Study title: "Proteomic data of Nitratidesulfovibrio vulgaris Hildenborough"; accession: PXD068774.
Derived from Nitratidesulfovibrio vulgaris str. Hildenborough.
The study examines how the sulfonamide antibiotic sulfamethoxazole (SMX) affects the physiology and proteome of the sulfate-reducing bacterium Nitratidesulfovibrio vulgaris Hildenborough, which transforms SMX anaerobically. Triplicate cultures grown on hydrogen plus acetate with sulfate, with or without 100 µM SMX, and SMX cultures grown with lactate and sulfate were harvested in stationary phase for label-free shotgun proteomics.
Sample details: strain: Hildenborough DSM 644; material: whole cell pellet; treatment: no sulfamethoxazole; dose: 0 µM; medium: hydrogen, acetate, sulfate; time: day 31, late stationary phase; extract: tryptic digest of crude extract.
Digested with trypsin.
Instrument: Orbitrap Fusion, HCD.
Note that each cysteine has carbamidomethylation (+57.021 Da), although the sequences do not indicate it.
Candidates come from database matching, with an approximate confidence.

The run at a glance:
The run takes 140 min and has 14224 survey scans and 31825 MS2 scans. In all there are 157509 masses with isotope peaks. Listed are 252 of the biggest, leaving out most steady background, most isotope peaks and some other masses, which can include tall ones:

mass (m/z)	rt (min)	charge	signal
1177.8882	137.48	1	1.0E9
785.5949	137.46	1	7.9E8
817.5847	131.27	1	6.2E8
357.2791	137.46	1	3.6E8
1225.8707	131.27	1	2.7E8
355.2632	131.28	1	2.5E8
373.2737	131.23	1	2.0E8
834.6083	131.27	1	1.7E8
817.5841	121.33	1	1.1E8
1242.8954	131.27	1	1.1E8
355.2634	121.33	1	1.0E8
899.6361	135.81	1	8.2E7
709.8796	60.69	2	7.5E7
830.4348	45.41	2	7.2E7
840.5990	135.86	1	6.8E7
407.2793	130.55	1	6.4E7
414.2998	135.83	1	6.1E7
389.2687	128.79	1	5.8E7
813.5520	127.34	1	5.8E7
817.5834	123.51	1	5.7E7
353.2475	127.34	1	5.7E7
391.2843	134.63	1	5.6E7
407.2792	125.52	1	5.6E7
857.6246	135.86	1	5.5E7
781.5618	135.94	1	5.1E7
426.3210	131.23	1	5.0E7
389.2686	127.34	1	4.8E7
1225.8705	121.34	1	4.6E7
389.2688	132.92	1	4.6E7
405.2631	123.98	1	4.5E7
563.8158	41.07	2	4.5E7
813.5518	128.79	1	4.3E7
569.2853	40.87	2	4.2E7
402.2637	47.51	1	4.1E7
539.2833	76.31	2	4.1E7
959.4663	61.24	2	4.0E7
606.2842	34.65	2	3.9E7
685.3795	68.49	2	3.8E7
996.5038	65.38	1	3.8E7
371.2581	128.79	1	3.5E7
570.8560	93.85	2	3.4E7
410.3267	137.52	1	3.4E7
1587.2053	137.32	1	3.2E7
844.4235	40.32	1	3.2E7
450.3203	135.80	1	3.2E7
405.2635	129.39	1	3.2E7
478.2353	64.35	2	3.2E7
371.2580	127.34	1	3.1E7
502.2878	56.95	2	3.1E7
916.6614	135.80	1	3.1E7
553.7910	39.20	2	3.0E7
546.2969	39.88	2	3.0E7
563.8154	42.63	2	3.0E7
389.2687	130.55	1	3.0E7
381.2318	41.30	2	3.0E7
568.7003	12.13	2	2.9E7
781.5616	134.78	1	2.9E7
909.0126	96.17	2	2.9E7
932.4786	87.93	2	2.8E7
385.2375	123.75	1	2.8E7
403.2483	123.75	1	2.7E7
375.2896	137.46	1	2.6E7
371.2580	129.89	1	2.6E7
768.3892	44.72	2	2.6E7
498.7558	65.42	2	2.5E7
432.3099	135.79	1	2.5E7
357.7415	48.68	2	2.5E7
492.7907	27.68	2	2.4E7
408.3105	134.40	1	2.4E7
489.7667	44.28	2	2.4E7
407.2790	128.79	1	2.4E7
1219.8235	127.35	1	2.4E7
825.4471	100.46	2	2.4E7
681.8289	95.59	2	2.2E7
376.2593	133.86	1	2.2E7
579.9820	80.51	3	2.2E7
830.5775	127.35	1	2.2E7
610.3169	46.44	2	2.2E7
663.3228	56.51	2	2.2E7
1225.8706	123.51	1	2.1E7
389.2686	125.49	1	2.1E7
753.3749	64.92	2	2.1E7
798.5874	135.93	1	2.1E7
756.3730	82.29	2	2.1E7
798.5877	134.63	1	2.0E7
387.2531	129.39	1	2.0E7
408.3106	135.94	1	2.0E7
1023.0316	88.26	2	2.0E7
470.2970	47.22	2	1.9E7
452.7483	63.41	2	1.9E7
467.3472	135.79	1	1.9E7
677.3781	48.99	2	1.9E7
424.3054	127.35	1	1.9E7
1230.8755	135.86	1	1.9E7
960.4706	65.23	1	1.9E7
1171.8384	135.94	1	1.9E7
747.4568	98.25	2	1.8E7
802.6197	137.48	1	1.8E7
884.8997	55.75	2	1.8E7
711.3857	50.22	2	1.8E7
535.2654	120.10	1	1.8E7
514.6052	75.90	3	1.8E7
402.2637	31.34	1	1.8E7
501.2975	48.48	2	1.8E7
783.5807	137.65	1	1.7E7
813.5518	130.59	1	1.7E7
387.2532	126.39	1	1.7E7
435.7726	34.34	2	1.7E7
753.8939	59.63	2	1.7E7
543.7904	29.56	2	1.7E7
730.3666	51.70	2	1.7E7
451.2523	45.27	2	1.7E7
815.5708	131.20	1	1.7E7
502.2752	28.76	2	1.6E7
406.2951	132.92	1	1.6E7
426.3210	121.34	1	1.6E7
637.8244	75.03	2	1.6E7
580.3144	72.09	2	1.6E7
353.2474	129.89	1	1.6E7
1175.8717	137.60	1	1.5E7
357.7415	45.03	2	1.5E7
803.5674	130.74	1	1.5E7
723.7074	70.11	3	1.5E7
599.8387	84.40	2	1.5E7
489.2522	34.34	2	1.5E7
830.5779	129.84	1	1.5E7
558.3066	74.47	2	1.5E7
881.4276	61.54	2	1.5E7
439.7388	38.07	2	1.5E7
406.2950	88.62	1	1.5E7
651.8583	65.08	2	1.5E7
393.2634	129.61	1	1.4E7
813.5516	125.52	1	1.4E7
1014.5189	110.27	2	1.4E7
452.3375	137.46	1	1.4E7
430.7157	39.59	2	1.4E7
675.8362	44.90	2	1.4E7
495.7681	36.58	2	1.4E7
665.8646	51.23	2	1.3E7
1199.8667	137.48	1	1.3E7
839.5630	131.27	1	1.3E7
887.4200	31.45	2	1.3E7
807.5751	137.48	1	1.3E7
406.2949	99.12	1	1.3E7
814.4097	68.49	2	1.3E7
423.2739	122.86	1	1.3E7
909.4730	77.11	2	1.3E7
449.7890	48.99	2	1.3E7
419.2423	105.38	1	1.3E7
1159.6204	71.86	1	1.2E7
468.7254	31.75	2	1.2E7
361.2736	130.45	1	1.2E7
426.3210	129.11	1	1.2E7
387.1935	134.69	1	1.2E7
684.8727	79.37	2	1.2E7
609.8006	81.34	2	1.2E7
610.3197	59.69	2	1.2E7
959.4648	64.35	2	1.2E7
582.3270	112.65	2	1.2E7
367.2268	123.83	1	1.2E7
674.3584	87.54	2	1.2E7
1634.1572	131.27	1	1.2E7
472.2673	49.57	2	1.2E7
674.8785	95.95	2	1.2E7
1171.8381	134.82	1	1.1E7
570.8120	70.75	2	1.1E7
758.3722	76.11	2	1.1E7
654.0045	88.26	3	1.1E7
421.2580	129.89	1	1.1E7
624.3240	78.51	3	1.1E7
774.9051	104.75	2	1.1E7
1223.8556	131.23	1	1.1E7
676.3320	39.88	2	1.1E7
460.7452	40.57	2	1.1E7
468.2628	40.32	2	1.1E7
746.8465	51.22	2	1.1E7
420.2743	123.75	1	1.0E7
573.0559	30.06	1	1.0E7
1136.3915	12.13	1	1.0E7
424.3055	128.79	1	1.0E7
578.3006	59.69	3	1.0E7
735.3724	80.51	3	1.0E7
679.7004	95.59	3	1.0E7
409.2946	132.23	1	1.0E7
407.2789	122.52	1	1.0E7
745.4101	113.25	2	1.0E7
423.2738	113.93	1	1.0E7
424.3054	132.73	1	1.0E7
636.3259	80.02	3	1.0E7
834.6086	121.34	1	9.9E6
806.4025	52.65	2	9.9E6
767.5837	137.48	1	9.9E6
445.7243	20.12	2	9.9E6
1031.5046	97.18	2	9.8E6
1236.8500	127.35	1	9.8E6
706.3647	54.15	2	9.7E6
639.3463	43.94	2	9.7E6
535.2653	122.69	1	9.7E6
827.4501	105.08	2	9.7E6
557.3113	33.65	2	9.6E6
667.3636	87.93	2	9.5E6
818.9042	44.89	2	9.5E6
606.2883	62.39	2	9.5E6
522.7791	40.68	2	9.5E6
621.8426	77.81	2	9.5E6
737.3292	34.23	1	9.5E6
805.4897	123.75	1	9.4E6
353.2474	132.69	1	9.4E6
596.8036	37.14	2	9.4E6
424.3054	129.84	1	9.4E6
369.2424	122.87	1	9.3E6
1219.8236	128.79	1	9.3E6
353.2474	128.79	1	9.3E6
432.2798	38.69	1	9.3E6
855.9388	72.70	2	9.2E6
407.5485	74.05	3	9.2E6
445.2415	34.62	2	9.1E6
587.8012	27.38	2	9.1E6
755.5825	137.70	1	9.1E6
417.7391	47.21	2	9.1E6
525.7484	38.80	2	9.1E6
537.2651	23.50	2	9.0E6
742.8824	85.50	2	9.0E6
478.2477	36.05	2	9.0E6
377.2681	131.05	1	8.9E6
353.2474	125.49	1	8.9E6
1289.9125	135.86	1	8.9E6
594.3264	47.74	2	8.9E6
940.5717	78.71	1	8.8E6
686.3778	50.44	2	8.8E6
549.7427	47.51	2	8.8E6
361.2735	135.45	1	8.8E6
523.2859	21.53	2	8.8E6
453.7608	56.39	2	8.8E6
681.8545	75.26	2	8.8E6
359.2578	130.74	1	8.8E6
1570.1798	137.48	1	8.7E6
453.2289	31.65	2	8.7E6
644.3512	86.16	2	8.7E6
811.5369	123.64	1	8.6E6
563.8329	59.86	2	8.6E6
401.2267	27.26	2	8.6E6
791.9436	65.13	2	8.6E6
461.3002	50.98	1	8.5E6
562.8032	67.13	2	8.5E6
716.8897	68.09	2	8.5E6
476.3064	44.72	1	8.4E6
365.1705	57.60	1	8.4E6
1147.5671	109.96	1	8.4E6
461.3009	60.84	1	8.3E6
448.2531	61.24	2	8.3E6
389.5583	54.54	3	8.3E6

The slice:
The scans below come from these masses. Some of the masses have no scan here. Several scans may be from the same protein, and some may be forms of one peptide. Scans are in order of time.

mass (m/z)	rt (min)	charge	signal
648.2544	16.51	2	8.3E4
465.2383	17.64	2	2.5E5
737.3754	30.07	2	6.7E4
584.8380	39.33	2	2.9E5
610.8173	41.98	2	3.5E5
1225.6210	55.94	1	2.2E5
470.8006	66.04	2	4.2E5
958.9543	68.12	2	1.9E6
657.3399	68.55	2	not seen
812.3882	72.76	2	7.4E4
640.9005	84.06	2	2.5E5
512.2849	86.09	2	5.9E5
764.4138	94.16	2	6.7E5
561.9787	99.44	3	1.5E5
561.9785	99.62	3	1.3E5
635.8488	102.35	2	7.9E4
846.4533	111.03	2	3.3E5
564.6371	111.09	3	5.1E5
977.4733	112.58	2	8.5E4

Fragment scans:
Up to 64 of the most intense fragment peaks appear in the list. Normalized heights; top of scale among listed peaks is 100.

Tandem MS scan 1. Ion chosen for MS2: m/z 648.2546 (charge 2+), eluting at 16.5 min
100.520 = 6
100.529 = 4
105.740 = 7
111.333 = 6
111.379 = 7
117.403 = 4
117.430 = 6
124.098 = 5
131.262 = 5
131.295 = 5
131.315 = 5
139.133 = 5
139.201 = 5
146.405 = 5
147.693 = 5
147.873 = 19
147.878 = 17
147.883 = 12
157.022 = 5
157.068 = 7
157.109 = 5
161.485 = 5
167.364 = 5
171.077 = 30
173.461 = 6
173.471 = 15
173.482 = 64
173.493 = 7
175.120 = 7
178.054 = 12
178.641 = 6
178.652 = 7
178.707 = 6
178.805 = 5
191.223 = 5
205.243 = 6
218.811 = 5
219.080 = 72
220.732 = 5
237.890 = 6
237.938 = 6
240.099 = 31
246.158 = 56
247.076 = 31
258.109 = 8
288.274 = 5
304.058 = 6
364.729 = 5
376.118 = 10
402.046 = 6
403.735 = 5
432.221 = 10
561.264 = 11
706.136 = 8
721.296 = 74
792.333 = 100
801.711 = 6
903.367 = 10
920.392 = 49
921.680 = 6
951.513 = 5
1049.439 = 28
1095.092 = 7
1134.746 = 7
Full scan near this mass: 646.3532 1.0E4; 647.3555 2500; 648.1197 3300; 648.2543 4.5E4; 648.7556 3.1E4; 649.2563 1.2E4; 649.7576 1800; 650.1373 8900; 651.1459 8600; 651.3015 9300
Suggested sequence: DMEQACEADAR
Chance of being right: 99%
Protein: Universal stress protein family (DVUA0005, Q72WT4)
Peak identities: 157.109 (y1-H2O); 175.120 (y1); 219.080 (a2); 240.099 (EQ-H2O internal); 246.158 (y2); 247.076 (b2); 258.109 (EQ internal); 376.118 (b3); 432.221 (y4); 561.264 (y5); 721.296 (y6); 792.333 (y7); 903.367 (y8-NH3); 920.392 (y8); 1049.439 (y9)

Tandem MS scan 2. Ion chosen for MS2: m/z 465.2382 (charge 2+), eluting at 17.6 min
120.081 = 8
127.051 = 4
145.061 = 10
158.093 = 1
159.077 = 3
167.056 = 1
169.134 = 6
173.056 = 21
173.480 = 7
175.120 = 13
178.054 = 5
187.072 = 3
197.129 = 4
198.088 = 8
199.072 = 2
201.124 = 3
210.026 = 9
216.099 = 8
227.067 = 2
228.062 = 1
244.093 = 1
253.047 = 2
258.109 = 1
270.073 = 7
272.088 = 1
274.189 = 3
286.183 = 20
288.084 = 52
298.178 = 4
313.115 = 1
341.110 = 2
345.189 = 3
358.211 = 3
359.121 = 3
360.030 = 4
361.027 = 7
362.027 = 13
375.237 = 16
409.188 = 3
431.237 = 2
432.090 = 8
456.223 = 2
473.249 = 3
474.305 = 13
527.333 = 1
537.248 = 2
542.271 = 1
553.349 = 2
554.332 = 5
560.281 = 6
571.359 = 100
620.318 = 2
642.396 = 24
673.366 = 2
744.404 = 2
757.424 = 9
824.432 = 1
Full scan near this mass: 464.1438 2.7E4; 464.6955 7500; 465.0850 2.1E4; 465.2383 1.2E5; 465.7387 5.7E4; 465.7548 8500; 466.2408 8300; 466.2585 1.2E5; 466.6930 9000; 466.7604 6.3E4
Suggested sequence: DGDAPVTVR
Chance of being right: 99%
Protein: Universal stress protein family (DVUA0005, Q72WT4)
Peak identities: 145.061 (a2); 158.093 (y1-NH3); 159.077 (DA-CO internal); 169.134 (PV-CO internal); 173.056 (b2); 175.120 (y1); 187.072 (DA internal); 197.129 (PV internal); 201.124 (VT internal); 244.093 (GDA internal); 270.073 (b3-H2O); 274.189 (y2); 286.183 (y5^2+); 288.084 (b3); 298.178 (PVT internal); 341.110 (b4-H2O); 358.211 (y3-NH3); 359.121 (b4); 375.237 (y3); 474.305 (y4); 553.349 (y5-H2O); 554.332 (y5-NH3); 571.359 (y5); 642.396 (y6); 757.424 (y7)

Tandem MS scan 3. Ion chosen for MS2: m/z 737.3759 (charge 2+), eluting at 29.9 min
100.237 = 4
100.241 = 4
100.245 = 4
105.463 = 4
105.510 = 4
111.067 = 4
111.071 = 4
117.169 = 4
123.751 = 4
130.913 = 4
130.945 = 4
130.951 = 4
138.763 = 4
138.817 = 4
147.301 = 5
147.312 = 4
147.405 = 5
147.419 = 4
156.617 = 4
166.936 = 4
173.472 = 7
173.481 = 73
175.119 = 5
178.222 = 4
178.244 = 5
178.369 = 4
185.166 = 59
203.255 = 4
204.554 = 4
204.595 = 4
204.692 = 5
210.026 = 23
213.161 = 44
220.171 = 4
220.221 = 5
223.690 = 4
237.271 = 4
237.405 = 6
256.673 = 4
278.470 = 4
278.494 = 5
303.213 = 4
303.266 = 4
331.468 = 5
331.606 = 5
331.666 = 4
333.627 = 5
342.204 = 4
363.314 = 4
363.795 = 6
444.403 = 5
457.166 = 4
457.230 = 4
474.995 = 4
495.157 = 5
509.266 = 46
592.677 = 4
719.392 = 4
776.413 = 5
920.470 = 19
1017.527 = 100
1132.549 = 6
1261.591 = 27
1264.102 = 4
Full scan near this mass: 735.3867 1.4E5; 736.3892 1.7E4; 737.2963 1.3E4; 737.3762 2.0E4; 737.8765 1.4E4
Suggested sequence: LVEDPGSSTEQIAK
Chance of being right: 90%
Protein: HD domain protein (DVU_2068, Q72AC9)
Peak identities: 185.166 (a2); 213.161 (b2); 342.204 (b3); 457.230 (b4); 509.266 (y10^2+); 776.413 (y7); 920.470 (y9); 1017.527 (y10); 1132.549 (y11); 1261.591 (y12)

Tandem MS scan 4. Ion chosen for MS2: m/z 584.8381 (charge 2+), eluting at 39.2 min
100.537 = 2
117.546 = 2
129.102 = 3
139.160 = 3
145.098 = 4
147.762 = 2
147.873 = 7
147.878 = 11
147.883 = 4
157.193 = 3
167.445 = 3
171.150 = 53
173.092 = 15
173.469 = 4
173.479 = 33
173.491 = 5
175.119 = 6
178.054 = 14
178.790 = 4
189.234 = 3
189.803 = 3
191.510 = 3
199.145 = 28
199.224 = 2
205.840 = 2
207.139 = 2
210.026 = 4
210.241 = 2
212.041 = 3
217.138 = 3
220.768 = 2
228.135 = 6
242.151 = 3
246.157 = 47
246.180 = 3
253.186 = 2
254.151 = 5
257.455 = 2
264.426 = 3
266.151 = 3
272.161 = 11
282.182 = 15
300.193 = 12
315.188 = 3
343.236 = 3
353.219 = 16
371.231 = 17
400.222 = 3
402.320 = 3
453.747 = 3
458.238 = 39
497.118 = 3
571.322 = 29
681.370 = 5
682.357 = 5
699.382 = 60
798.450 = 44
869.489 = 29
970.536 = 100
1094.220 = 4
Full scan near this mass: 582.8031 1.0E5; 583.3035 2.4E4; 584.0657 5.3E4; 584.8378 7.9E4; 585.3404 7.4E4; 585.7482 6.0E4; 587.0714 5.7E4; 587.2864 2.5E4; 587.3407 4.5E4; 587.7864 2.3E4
Suggested sequence: VVTAVQLPDAR
Chance of being right: 99%
Protein: HD domain protein (DVU_2068, Q72AC9)
Peak identities: 145.098 (TA-CO internal); 171.150 (a2); 173.092 (TA internal); 175.119 (y1); 199.145 (b2); 228.135 (VQ internal); 242.151 (QL internal); 246.157 (y2); 254.151 (VTA-H2O internal); 272.161 (VTA internal); 282.182 (b3-H2O); 300.193 (b3); 343.236 (a4); 353.219 (b4-H2O); 371.231 (b4); 400.222 (TAVQ internal); 458.238 (y4); 571.322 (y5); 681.370 (y6-H2O); 682.357 (y6-NH3); 699.382 (y6); 798.450 (y7); 869.489 (y8); 970.536 (y9)

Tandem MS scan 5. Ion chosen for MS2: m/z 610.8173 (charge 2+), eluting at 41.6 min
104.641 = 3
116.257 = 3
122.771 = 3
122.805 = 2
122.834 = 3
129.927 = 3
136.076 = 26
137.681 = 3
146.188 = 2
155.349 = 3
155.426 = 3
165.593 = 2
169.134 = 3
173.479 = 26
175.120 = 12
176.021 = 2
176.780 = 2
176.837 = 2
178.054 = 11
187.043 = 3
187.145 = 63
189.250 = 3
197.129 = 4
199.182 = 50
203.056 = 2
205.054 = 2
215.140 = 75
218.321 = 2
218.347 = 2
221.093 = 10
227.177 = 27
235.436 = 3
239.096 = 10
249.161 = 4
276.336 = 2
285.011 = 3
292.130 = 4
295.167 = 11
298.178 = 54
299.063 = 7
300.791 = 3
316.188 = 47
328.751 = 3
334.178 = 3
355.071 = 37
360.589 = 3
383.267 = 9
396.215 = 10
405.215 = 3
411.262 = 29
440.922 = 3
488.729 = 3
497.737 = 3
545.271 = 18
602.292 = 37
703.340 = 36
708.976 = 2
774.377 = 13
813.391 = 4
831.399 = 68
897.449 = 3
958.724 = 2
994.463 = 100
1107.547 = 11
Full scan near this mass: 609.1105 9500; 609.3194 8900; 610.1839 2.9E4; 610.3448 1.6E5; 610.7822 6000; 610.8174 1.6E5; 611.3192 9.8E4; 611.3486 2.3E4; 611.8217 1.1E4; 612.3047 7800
Suggested sequence: ILYGATGPGTDR
Chance of being right: 99%
Protein: Universal stress protein family (DVUA0005, Q72WT4)
Peak identities: 136.076 (immonium Y); 175.120 (y1); 199.182 (a2); 221.093 (YG internal); 227.177 (b2); 292.130 (YGA internal); 334.178 (LYG internal); 405.215 (LYGA internal); 488.729 (y10-H2O^2+); 497.737 (y10^2+); 545.271 (y5); 602.292 (y6); 703.340 (y7); 774.377 (y8); 813.391 (y9-H2O); 831.399 (y9); 994.463 (y10); 1107.547 (y11)

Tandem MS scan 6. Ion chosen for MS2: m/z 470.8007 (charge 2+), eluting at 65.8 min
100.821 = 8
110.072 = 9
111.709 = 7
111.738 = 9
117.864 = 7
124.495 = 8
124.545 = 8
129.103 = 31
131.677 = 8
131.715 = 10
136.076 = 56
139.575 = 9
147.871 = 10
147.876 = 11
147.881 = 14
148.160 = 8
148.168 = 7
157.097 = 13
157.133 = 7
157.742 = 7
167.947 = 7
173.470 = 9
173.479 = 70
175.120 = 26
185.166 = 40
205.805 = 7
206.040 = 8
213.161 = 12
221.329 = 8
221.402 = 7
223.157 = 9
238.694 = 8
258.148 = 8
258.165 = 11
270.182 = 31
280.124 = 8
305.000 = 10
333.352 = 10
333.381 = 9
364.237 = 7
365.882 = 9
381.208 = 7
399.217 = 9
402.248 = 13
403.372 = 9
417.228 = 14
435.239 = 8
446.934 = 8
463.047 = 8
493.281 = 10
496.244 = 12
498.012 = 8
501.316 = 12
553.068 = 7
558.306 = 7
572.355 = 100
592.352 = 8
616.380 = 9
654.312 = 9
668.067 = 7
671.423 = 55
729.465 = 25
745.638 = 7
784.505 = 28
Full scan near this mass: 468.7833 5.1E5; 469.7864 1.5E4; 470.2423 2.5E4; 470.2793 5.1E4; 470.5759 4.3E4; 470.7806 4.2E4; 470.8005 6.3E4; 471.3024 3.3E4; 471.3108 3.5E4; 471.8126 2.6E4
Suggested sequence: GVLVAVLNR
Chance of being right: 99%
Protein: Conserved domain protein (DVU_3369, Q725Q5)
Peak identities: 129.103 (a2); 157.097 (b2); 175.120 (y1); 270.182 (b3); 402.248 (y3); 501.316 (y4); 572.355 (y5); 671.423 (y6); 784.505 (y7)

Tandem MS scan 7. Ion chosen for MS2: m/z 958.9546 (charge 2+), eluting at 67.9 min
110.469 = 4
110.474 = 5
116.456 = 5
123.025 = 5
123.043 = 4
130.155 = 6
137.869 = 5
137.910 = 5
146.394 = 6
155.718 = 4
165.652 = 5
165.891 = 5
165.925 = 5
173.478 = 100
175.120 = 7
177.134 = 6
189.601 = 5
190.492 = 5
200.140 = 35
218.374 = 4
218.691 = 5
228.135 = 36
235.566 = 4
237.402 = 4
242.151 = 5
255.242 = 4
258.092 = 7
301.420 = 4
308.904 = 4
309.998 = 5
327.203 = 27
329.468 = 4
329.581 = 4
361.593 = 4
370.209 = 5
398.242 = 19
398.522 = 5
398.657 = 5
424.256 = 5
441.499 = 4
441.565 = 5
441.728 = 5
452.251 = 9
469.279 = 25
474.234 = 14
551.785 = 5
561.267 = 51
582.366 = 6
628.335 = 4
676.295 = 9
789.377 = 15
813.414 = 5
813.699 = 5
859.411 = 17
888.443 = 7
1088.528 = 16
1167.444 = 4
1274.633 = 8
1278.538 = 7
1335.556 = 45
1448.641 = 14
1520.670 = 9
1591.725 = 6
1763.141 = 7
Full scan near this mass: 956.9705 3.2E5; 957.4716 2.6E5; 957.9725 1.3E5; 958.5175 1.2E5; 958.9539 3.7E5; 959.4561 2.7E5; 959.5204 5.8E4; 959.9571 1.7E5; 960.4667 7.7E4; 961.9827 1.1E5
Suggested sequence: NIVAAIGCDDVIDSPSDR
Chance of being right: 99%
Protein: Universal stress protein family (DVUA0005, Q72WT4)
Peak identities: 175.120 (y1); 200.140 (a2); 228.135 (b2); 242.151 (VAA internal); 327.203 (b3); 398.242 (b4); 452.251 (b5-NH3); 469.279 (b5); 474.234 (y4); 561.267 (y5); 582.366 (b6); 676.295 (y6); 789.377 (y7); 888.443 (y8); 1278.538 (y11); 1335.556 (y12); 1448.641 (y13)

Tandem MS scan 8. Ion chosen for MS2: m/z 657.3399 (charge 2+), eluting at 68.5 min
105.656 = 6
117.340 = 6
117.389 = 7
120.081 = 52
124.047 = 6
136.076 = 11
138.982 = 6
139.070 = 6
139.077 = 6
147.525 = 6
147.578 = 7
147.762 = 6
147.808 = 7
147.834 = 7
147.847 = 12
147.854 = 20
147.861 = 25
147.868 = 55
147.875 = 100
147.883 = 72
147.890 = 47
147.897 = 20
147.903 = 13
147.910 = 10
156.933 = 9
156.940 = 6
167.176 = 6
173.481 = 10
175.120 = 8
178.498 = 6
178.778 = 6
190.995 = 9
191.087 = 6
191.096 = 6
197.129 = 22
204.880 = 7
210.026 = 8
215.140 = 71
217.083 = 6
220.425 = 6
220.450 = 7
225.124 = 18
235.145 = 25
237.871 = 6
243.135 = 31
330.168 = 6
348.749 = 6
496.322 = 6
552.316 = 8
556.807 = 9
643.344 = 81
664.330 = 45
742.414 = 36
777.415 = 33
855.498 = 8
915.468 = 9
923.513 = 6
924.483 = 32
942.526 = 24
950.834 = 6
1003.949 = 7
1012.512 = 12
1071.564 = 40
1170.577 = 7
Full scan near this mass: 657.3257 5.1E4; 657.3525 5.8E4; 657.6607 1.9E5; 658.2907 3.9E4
Suggested sequence: EIFFLTNNTSK
Chance of being right: 90%
Protein: HAD-superfamily hydrolase, subfamily IIA (DVU_1941, Q72AQ1)
Peak identities: 120.081 (immonium F); 215.140 (a2); 225.124 (b2-H2O); 243.135 (b2); 664.330 (y6); 777.415 (y7); 924.483 (y8)
Further peaks fit a co-eluting peptide: YVPGANPTGTPTFDYTIR, 3+, precursor 657.33. Ions: 175.120 (y1); 552.316 (y4); 915.468 (y7); 1012.512 (y8); 1170.577 (y10)

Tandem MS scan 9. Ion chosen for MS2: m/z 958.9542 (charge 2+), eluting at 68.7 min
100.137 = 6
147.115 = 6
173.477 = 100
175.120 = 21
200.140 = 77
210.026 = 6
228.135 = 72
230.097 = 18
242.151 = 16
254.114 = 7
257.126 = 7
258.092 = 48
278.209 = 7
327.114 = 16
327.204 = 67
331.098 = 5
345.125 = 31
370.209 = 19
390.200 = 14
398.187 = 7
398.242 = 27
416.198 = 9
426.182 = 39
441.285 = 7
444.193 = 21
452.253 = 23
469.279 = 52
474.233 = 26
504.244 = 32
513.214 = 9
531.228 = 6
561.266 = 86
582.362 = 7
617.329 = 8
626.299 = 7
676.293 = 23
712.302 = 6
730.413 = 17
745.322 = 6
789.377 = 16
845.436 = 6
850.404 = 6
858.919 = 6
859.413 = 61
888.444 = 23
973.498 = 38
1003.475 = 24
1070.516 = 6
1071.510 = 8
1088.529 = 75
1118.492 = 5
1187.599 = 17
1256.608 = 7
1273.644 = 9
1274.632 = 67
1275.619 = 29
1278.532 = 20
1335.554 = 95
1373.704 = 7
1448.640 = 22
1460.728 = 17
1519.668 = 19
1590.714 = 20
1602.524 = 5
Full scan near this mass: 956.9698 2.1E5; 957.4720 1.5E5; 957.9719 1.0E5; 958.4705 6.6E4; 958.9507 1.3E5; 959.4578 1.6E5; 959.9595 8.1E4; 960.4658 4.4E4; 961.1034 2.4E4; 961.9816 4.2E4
The same precursor as scan 7. The peaks in common include scan 7's y4, y5, y6, y7, y8, y11, y12 and y13.
Suggested sequence: NIVAAIGCDDVIDSPSDR
Chance of being right: 99%
Protein: Universal stress protein family (DVUA0005, Q72WT4)
Peak identities: 175.120 (y1); 200.140 (a2); 228.135 (b2); 242.151 (VAA internal); 327.204 (b3); 398.242 (b4); 441.285 (a5); 452.253 (b5-NH3); 469.279 (b5); 474.233 (y4); 561.266 (y5); 582.362 (b6); 676.293 (y6); 789.377 (y7); 888.444 (y8); 1003.475 (y9); 1118.492 (y10); 1278.532 (y11); 1335.554 (y12); 1448.640 (y13); 1519.668 (y14); 1590.714 (y15)

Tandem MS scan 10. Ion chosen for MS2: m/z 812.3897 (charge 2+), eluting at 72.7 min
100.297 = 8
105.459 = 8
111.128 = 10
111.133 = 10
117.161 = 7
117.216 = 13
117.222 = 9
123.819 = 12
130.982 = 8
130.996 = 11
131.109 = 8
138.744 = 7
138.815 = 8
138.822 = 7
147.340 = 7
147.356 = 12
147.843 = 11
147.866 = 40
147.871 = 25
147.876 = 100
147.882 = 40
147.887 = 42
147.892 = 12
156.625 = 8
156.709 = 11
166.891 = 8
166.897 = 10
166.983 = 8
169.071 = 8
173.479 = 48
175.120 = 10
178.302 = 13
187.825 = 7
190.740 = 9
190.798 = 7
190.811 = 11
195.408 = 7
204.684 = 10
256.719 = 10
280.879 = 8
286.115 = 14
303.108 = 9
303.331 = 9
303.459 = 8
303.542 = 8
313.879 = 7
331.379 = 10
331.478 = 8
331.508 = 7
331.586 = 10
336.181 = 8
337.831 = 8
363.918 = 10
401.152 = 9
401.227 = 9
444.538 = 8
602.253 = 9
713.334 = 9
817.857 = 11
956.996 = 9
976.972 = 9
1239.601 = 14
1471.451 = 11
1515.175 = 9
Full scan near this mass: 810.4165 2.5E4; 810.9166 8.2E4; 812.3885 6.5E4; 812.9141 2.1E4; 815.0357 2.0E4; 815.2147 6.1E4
Suggested sequence: unassigned

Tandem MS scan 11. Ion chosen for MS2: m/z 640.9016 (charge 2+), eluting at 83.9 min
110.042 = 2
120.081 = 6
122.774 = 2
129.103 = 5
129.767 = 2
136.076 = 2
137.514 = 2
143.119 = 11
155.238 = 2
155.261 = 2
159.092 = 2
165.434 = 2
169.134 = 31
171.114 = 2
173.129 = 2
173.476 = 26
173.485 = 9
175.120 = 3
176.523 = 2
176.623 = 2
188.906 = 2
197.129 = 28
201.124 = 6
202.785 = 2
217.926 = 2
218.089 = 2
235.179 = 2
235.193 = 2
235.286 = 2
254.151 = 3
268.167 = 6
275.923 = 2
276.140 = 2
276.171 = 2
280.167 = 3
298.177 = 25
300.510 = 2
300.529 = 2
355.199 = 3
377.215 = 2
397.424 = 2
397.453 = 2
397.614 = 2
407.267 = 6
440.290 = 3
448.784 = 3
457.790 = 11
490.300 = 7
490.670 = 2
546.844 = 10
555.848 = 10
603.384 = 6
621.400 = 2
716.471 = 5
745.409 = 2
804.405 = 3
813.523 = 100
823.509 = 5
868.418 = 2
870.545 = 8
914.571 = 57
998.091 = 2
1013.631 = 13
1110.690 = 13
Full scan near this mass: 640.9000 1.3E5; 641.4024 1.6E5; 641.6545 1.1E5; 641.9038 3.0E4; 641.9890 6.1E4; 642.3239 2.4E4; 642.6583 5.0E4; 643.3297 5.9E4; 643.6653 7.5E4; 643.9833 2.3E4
Suggested sequence: GLPVTPLLLTTR
Chance of being right: 99%
Protein: Conserved domain protein (DVU_3369, Q725Q5)
Peak identities: 143.119 (a2); 169.134 (PV-CO internal); 171.114 (b2); 173.129 (VT-CO internal); 175.120 (y1); 197.129 (PV internal); 201.124 (VT internal); 268.167 (b3); 276.171 (y2); 280.167 (PVT-H2O internal); 298.177 (PVT internal); 377.215 (y3); 407.267 (y7^2+); 448.784 (y8-H2O^2+); 457.790 (y8^2+); 490.300 (y4); 546.844 (y10-H2O^2+); 555.848 (y10^2+); 603.384 (y5); 621.400 (PVTPLL internal); 716.471 (y6); 813.523 (y7); 914.571 (y8); 1013.631 (y9); 1110.690 (y10)

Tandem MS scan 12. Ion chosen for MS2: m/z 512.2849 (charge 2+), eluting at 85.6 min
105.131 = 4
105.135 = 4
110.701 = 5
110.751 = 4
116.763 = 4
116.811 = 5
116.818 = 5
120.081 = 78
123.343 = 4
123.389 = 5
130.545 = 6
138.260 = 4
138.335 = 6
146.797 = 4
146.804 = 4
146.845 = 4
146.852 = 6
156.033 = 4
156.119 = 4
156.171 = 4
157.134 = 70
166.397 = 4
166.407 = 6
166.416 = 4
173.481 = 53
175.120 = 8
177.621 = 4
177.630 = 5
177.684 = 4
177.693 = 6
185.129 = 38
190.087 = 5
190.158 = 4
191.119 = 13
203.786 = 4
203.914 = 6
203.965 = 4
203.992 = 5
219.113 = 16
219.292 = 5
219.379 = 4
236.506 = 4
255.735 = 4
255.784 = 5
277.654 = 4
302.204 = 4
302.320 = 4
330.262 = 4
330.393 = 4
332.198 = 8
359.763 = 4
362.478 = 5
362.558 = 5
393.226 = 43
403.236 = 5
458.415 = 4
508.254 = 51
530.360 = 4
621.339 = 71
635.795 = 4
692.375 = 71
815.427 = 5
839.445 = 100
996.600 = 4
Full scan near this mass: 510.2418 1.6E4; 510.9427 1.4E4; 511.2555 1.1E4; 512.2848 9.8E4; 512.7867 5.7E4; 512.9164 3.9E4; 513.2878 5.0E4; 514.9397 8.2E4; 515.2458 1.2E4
Suggested sequence: ALFAIDFAR
Chance of being right: 99%
Protein: Universal stress protein family (DVUA0005, Q72WT4)
Peak identities: 120.081 (immonium F); 157.134 (a2); 175.120 (y1); 185.129 (b2); 191.119 (FA-CO internal); 219.113 (FA internal); 332.198 (b3); 393.226 (y3); 403.236 (b4); 508.254 (y4); 621.339 (y5); 692.375 (y6); 839.445 (y7)

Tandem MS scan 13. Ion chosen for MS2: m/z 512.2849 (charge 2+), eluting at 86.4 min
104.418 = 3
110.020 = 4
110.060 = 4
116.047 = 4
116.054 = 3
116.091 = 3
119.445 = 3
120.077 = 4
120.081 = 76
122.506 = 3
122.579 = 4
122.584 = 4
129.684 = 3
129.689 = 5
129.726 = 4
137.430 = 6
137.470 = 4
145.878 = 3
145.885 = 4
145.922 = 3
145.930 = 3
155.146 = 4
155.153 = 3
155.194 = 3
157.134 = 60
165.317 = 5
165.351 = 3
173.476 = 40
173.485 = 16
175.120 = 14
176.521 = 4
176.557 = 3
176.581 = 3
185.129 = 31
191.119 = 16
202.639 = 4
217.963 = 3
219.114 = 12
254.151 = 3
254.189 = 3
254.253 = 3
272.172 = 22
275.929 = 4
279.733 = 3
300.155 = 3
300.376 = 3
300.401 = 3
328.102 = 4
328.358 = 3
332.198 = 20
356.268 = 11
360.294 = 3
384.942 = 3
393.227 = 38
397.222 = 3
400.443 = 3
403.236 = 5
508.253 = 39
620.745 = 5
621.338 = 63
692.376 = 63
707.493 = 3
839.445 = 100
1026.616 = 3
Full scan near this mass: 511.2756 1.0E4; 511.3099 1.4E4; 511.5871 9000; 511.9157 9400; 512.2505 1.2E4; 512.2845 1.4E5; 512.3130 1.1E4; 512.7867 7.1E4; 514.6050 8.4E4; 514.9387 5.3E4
Same precursor as scan 12. Shared peaks include that scan's b3, b4, y1, y3, y4, y5, y6 and y7.
Suggested sequence: ALFAIDFAR
Chance of being right: 99%
Protein: Universal stress protein family (DVUA0005, Q72WT4)
Peak identities: 120.081 (immonium F); 157.134 (a2); 175.120 (y1); 185.129 (b2); 191.119 (FA-CO internal); 219.114 (FA internal); 300.155 (AID internal); 332.198 (b3); 393.227 (y3); 403.236 (b4); 508.253 (y4); 621.338 (y5); 692.376 (y6); 839.445 (y7)

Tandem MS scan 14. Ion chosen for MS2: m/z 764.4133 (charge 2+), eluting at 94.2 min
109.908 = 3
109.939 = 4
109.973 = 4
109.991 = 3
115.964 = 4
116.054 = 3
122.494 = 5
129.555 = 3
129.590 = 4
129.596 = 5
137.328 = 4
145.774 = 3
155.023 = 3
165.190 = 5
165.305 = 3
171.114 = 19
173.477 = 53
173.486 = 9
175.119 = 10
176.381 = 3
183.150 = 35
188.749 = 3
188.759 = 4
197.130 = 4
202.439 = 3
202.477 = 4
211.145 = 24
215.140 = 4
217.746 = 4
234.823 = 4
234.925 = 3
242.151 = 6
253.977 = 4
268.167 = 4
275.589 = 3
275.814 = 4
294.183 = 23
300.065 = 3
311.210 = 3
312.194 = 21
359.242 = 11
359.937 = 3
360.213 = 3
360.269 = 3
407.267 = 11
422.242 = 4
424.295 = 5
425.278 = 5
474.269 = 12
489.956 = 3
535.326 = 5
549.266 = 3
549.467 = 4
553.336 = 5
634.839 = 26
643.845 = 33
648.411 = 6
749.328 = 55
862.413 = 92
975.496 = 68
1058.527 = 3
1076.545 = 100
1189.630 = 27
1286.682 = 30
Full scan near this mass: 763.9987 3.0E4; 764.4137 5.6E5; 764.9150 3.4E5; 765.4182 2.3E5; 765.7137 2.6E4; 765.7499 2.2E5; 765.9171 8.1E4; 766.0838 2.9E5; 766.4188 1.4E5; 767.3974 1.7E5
Suggested sequence: LGAPLTILCDDALR
Chance of being right: 99%
Protein: Universal stress protein family (DVUA0005, Q72WT4)
Peak identities: 171.114 (b2); 175.119 (y1); 183.150 (PL-CO internal); 197.130 (LT-H2O internal); 211.145 (PL internal); 215.140 (LT internal); 242.151 (b3); 294.183 (PLT-H2O internal); 312.194 (PLT internal); 359.242 (y3); 425.278 (PLTI internal); 474.269 (y4); 535.326 (b6-H2O); 553.336 (b6); 634.839 (y11-H2O^2+); 643.845 (y11^2+); 648.411 (b7-H2O); 749.328 (y6); 862.413 (y7); 975.496 (y8); 1058.527 (y9-H2O); 1076.545 (y9); 1189.630 (y10); 1286.682 (y11)

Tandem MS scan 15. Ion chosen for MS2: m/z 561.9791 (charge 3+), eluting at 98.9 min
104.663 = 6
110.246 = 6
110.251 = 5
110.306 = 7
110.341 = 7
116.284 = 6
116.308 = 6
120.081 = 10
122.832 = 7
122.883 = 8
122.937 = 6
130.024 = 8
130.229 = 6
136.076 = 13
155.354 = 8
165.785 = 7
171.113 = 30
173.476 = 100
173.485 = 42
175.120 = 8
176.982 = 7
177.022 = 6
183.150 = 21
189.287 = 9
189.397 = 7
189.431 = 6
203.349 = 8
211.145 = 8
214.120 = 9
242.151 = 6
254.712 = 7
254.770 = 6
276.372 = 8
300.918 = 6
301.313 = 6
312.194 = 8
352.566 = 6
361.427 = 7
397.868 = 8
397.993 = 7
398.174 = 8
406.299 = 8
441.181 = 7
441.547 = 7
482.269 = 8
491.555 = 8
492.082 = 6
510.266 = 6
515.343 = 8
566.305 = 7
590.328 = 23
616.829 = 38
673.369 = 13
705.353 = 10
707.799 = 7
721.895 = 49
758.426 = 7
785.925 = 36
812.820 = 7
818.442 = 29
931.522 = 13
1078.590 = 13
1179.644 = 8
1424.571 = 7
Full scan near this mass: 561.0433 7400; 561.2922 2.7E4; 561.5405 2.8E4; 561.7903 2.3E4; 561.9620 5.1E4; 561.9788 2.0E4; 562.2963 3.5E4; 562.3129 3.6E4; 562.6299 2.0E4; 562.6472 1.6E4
Against scan 14, the neutral mass is about 156.10 Da heavier. Recurring here: scan 14's b2, b3 and y1. Moved by the same mass, divided by the ion's charge: scan 14's y3 to 515.343 (y4 here), y11^2+ to 721.895 (y12^2+ here).
Suggested sequence: LGAPLTILCDDALRR
Chance of being right: 99%
Protein: Universal stress protein family (DVUA0005, Q72WT4)
Peak identities: 171.113 (b2); 175.120 (y1); 242.151 (b3); 312.194 (PLT internal); 515.343 (y4); 566.305 (y9^2+); 616.829 (y10^2+); 673.369 (y11^2+); 721.895 (y12^2+); 785.925 (y14^2+)
Further peaks fit a co-eluting peptide: VGGAGYTFILDETGKR, 3+, precursor 561.96. Ions: 214.120 (b3); 590.328 (y5); 705.353 (y6); 818.442 (y7); 931.522 (y8); 1078.590 (y9); 1179.644 (y10)

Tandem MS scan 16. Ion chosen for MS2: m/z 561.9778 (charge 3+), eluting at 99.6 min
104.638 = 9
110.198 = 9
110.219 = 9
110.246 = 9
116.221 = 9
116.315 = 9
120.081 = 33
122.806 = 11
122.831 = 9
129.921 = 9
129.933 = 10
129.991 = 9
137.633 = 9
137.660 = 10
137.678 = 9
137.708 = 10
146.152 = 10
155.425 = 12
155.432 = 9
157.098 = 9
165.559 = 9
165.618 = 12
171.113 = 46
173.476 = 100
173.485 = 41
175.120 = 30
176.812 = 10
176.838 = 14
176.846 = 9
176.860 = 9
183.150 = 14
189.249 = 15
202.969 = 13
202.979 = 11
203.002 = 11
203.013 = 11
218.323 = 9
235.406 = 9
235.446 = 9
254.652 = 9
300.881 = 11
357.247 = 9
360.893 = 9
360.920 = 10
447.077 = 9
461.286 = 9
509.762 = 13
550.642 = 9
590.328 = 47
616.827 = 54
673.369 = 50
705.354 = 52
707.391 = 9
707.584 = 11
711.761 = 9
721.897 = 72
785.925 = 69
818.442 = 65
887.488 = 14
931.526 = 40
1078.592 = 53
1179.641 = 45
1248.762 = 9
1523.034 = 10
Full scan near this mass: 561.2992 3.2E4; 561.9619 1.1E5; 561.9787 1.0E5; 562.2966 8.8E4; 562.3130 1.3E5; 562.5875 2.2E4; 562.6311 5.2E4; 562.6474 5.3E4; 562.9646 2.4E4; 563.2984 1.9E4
The same precursor as scan 15. The peaks in common include scan 15's b2, y1, y10^2+, y11^2+, y12^2+ and y14^2+.
Suggested sequence: LGAPLTILCDDALRR
Chance of being right: 99%
Protein: Universal stress protein family (DVUA0005, Q72WT4)
Peak identities: 171.113 (b2); 175.120 (y1); 509.762 (y8^2+); 616.827 (y10^2+); 673.369 (y11^2+); 721.897 (y12^2+); 785.925 (y14^2+)
Further peaks fit a co-eluting peptide: VGGAGYTFILDETGKR, 3+, precursor 561.96. Ions: 157.098 (b2); 461.286 (y4); 590.328 (y5); 705.354 (y6); 818.442 (y7); 931.526 (y8); 1078.592 (y9); 1179.641 (y10)

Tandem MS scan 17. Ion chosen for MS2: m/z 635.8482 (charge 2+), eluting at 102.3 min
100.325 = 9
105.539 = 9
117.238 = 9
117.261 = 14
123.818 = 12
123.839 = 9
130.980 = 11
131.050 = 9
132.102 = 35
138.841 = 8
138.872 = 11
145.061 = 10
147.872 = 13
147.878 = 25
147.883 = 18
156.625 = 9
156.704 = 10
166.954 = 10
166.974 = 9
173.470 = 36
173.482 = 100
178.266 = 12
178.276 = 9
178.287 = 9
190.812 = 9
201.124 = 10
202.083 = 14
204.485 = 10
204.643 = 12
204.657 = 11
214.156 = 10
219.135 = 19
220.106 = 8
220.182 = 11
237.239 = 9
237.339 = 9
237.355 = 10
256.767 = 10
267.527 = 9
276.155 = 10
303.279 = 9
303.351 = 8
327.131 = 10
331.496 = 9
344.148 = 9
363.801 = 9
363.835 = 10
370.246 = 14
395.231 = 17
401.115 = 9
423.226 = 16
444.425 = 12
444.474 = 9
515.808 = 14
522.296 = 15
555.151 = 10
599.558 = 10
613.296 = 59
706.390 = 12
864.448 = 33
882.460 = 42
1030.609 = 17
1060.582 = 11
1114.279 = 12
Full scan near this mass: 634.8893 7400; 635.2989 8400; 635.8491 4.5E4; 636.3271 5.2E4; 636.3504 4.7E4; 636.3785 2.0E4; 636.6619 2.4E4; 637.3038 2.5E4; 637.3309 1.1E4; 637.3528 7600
Suggested sequence: QPTLVLDDLGSL
Chance of being right: 90%
Protein: HAD-superfamily hydrolase, subfamily IIA (DVU_1941, Q72AQ1)
Peak identities: 132.102 (y1); 201.124 (y2-H2O); 219.135 (y2); 276.155 (y3); 423.226 (b4-NH3); 522.296 (b5-NH3); 864.448 (b8-H2O); 882.460 (b8)

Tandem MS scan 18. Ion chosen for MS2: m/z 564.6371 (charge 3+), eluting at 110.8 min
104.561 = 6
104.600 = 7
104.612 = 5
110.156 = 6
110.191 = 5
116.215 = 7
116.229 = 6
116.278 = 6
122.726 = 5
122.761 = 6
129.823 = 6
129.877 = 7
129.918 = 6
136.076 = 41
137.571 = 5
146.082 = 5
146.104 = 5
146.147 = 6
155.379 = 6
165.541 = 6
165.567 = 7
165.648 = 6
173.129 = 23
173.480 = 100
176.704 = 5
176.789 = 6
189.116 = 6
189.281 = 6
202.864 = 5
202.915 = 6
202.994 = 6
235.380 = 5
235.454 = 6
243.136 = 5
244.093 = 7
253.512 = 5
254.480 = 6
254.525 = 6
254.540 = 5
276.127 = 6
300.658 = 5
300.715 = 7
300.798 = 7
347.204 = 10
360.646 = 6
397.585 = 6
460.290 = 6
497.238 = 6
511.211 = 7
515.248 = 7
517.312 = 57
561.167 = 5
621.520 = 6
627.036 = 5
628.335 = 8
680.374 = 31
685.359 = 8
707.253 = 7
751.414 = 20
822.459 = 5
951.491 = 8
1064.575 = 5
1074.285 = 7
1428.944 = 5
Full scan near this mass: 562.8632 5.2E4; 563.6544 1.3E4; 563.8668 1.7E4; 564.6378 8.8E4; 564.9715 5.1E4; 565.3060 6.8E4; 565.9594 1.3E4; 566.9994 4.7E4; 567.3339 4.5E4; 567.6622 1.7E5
Suggested sequence: SLNEAILEAAYGIATR
Chance of being right: 99%
Protein: Universal stress protein family (DVUA0005, Q72WT4)
Peak identities: 136.076 (immonium Y); 173.129 (a2); 347.204 (y3); 460.290 (y4); 497.238 (b5-H2O); 515.248 (b5); 517.312 (y5); 628.335 (b6); 680.374 (y6); 751.414 (y7); 822.459 (y8); 951.491 (y9); 1064.575 (y10)

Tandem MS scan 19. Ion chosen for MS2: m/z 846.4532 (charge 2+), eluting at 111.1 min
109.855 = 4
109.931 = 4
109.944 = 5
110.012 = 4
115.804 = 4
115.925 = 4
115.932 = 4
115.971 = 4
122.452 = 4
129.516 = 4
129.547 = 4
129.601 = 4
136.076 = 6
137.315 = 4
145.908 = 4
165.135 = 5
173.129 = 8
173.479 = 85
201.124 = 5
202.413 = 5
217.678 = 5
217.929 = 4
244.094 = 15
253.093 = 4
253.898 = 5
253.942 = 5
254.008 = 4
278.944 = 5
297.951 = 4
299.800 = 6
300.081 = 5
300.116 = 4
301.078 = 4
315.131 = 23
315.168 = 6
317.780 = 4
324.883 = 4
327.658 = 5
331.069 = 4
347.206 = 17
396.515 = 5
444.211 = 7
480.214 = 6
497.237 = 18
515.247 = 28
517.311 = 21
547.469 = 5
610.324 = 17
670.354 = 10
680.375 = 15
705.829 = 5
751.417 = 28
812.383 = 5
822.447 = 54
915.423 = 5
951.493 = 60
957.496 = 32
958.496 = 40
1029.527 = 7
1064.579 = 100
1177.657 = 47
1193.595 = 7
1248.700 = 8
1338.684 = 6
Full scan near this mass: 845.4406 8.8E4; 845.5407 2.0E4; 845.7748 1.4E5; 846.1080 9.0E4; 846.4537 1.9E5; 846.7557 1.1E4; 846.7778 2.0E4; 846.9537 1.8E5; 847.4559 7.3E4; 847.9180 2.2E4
The same neutral mass as scan 18, at another charge and at about the same time. Recurring here: that scan's b5, y3, y5, y6, y7, y8, y9 and y10.
Suggested sequence: SLNEAILEAAYGIATR
Chance of being right: 99%
Protein: Universal stress protein family (DVUA0005, Q72WT4)
Peak identities: 136.076 (immonium Y); 173.129 (a2); 201.124 (b2); 244.094 (NE internal); 315.131 (NEA internal); 315.168 (b3); 347.206 (y3); 444.211 (b4); 497.237 (b5-H2O); 515.247 (b5); 517.311 (y5); 610.324 (b6-H2O); 680.375 (y6); 751.417 (y7); 822.447 (y8); 951.493 (y9); 1064.579 (y10); 1177.657 (y11); 1248.700 (y12)

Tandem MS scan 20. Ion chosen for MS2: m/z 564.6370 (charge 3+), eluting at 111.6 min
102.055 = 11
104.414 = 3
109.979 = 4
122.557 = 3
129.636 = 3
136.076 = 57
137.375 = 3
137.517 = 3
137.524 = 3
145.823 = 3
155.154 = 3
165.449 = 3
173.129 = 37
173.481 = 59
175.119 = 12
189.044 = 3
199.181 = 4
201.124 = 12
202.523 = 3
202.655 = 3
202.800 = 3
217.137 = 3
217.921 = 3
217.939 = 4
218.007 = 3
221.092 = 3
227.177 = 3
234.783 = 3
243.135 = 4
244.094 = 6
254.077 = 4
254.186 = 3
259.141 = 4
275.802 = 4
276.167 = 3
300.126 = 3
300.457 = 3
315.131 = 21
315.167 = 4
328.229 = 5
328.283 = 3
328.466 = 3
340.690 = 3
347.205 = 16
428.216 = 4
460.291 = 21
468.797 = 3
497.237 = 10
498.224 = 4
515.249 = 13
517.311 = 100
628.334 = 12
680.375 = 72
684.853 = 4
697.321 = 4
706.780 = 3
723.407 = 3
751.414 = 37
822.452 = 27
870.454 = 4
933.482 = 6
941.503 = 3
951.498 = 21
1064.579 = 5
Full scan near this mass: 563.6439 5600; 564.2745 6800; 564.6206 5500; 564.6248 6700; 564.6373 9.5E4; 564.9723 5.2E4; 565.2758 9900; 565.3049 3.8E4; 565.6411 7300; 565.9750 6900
The same precursor as scan 18. The peaks in common include scan 18's y3, y4, y5, y6, y7, y8, y9 and y10.
Suggested sequence: SLNEAILEAAYGIATR
Chance of being right: 99%
Protein: Universal stress protein family (DVUA0005, Q72WT4)
Peak identities: 102.055 (immonium E); 136.076 (immonium Y); 173.129 (a2); 175.119 (y1); 199.181 (IL-CO internal); 201.124 (b2); 221.092 (YG internal); 227.177 (IL internal); 243.135 (LE internal); 244.094 (NE internal); 259.141 (y2-NH3); 276.167 (y2); 315.131 (NEA internal); 315.167 (b3); 340.690 (y6^2+); 347.205 (y3); 428.216 (LNEA internal); 460.291 (y4); 497.237 (b5-H2O); 498.224 (b5-NH3); 515.249 (b5); 517.311 (y5); 628.334 (b6); 680.375 (y6); 723.407 (b7-H2O); 751.414 (y7); 822.452 (y8); 870.454 (b8); 933.482 (y9-H2O); 941.503 (b9); 951.498 (y9); 1064.579 (y10)

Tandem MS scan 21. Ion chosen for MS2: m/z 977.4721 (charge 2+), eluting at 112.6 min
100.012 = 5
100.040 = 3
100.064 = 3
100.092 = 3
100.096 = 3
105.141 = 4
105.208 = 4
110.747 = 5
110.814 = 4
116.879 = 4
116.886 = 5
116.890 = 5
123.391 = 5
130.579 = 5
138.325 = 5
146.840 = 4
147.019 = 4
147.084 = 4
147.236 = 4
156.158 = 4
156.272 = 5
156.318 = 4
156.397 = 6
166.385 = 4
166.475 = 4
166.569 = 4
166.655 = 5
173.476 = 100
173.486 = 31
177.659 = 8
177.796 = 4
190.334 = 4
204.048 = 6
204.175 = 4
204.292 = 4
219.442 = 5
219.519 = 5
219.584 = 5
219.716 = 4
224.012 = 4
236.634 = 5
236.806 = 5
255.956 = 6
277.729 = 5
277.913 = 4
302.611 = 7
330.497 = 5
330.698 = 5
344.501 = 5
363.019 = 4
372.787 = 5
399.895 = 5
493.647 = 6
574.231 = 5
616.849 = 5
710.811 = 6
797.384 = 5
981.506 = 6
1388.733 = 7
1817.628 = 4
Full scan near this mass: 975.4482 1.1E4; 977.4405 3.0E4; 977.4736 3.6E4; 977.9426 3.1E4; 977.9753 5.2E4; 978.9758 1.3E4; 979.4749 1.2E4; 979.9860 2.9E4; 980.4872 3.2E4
Suggested sequence: GPLPDAGSFMALYETATGR
Chance of being right: 60%
Protein: HAD-superfamily hydrolase, subfamily IIA (DVU_1941, Q72AQ1), if the peptide is right
Peak identities: 797.384 (y7); 981.506 (y9)

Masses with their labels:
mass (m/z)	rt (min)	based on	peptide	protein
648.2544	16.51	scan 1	DMEQACEADAR	Universal stress protein family (Q72WT4)
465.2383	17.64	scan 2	DGDAPVTVR	Universal stress protein family (Q72WT4)
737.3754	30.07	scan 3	LVEDPGSSTEQIAK	HD domain protein (Q72AC9)
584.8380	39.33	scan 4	VVTAVQLPDAR	HD domain protein (Q72AC9)
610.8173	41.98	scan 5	ILYGATGPGTDR	Universal stress protein family (Q72WT4)
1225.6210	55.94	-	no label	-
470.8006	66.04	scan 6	GVLVAVLNR	Conserved domain protein (Q725Q5)
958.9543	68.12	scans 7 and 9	NIVAAIGCDDVIDSPSDR	Universal stress protein family (Q72WT4)
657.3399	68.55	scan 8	EIFFLTNNTSK	HAD-superfamily hydrolase, subfamily IIA (Q72AQ1)
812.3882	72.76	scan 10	no label	-
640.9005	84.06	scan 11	GLPVTPLLLTTR	Conserved domain protein (Q725Q5)
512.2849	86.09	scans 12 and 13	ALFAIDFAR	Universal stress protein family (Q72WT4)
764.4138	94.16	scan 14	LGAPLTILCDDALR	Universal stress protein family (Q72WT4)
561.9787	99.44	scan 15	LGAPLTILCDDALRR	Universal stress protein family (Q72WT4)
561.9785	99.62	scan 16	LGAPLTILCDDALRR	Universal stress protein family (Q72WT4)
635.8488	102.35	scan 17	QPTLVLDDLGSL	HAD-superfamily hydrolase, subfamily IIA (Q72AQ1)
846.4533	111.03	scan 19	SLNEAILEAAYGIATR	Universal stress protein family (Q72WT4)
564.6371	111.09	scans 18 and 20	SLNEAILEAAYGIATR	Universal stress protein family (Q72WT4)
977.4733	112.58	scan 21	GPLPDAGSFMALYETATGR (uncertain)	HAD-superfamily hydrolase, subfamily IIA (Q72AQ1), if the peptide is right

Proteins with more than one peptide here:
- Scans 1, 2, 5, 7, 9, 12, 13, 14, 15, 16, 18, 19 and 20: 8 peptides of Universal stress protein family (DVUA0005, Q72WT4). These scans cover residues 12-23, 26-34, 36-61, 147-180 and 239-247 of its 311 residues.
- Scans 3 and 4: 2 peptides of HD domain protein (DVU_2068, Q72AC9). These scans cover residues 33-46 and 146-156 of its 280 residues.
- Scans 6 and 11: 2 peptides of Conserved domain protein (DVU_3369, Q725Q5). These scans cover residues 132-140 and 227-238 of its 262 residues.
- Scans 8 and 17: 2 peptides of HAD-superfamily hydrolase, subfamily IIA (DVU_1941, Q72AQ1). These scans cover residues 39-49 and 244-255 of its 255 residues. Scan 21 may belong here too.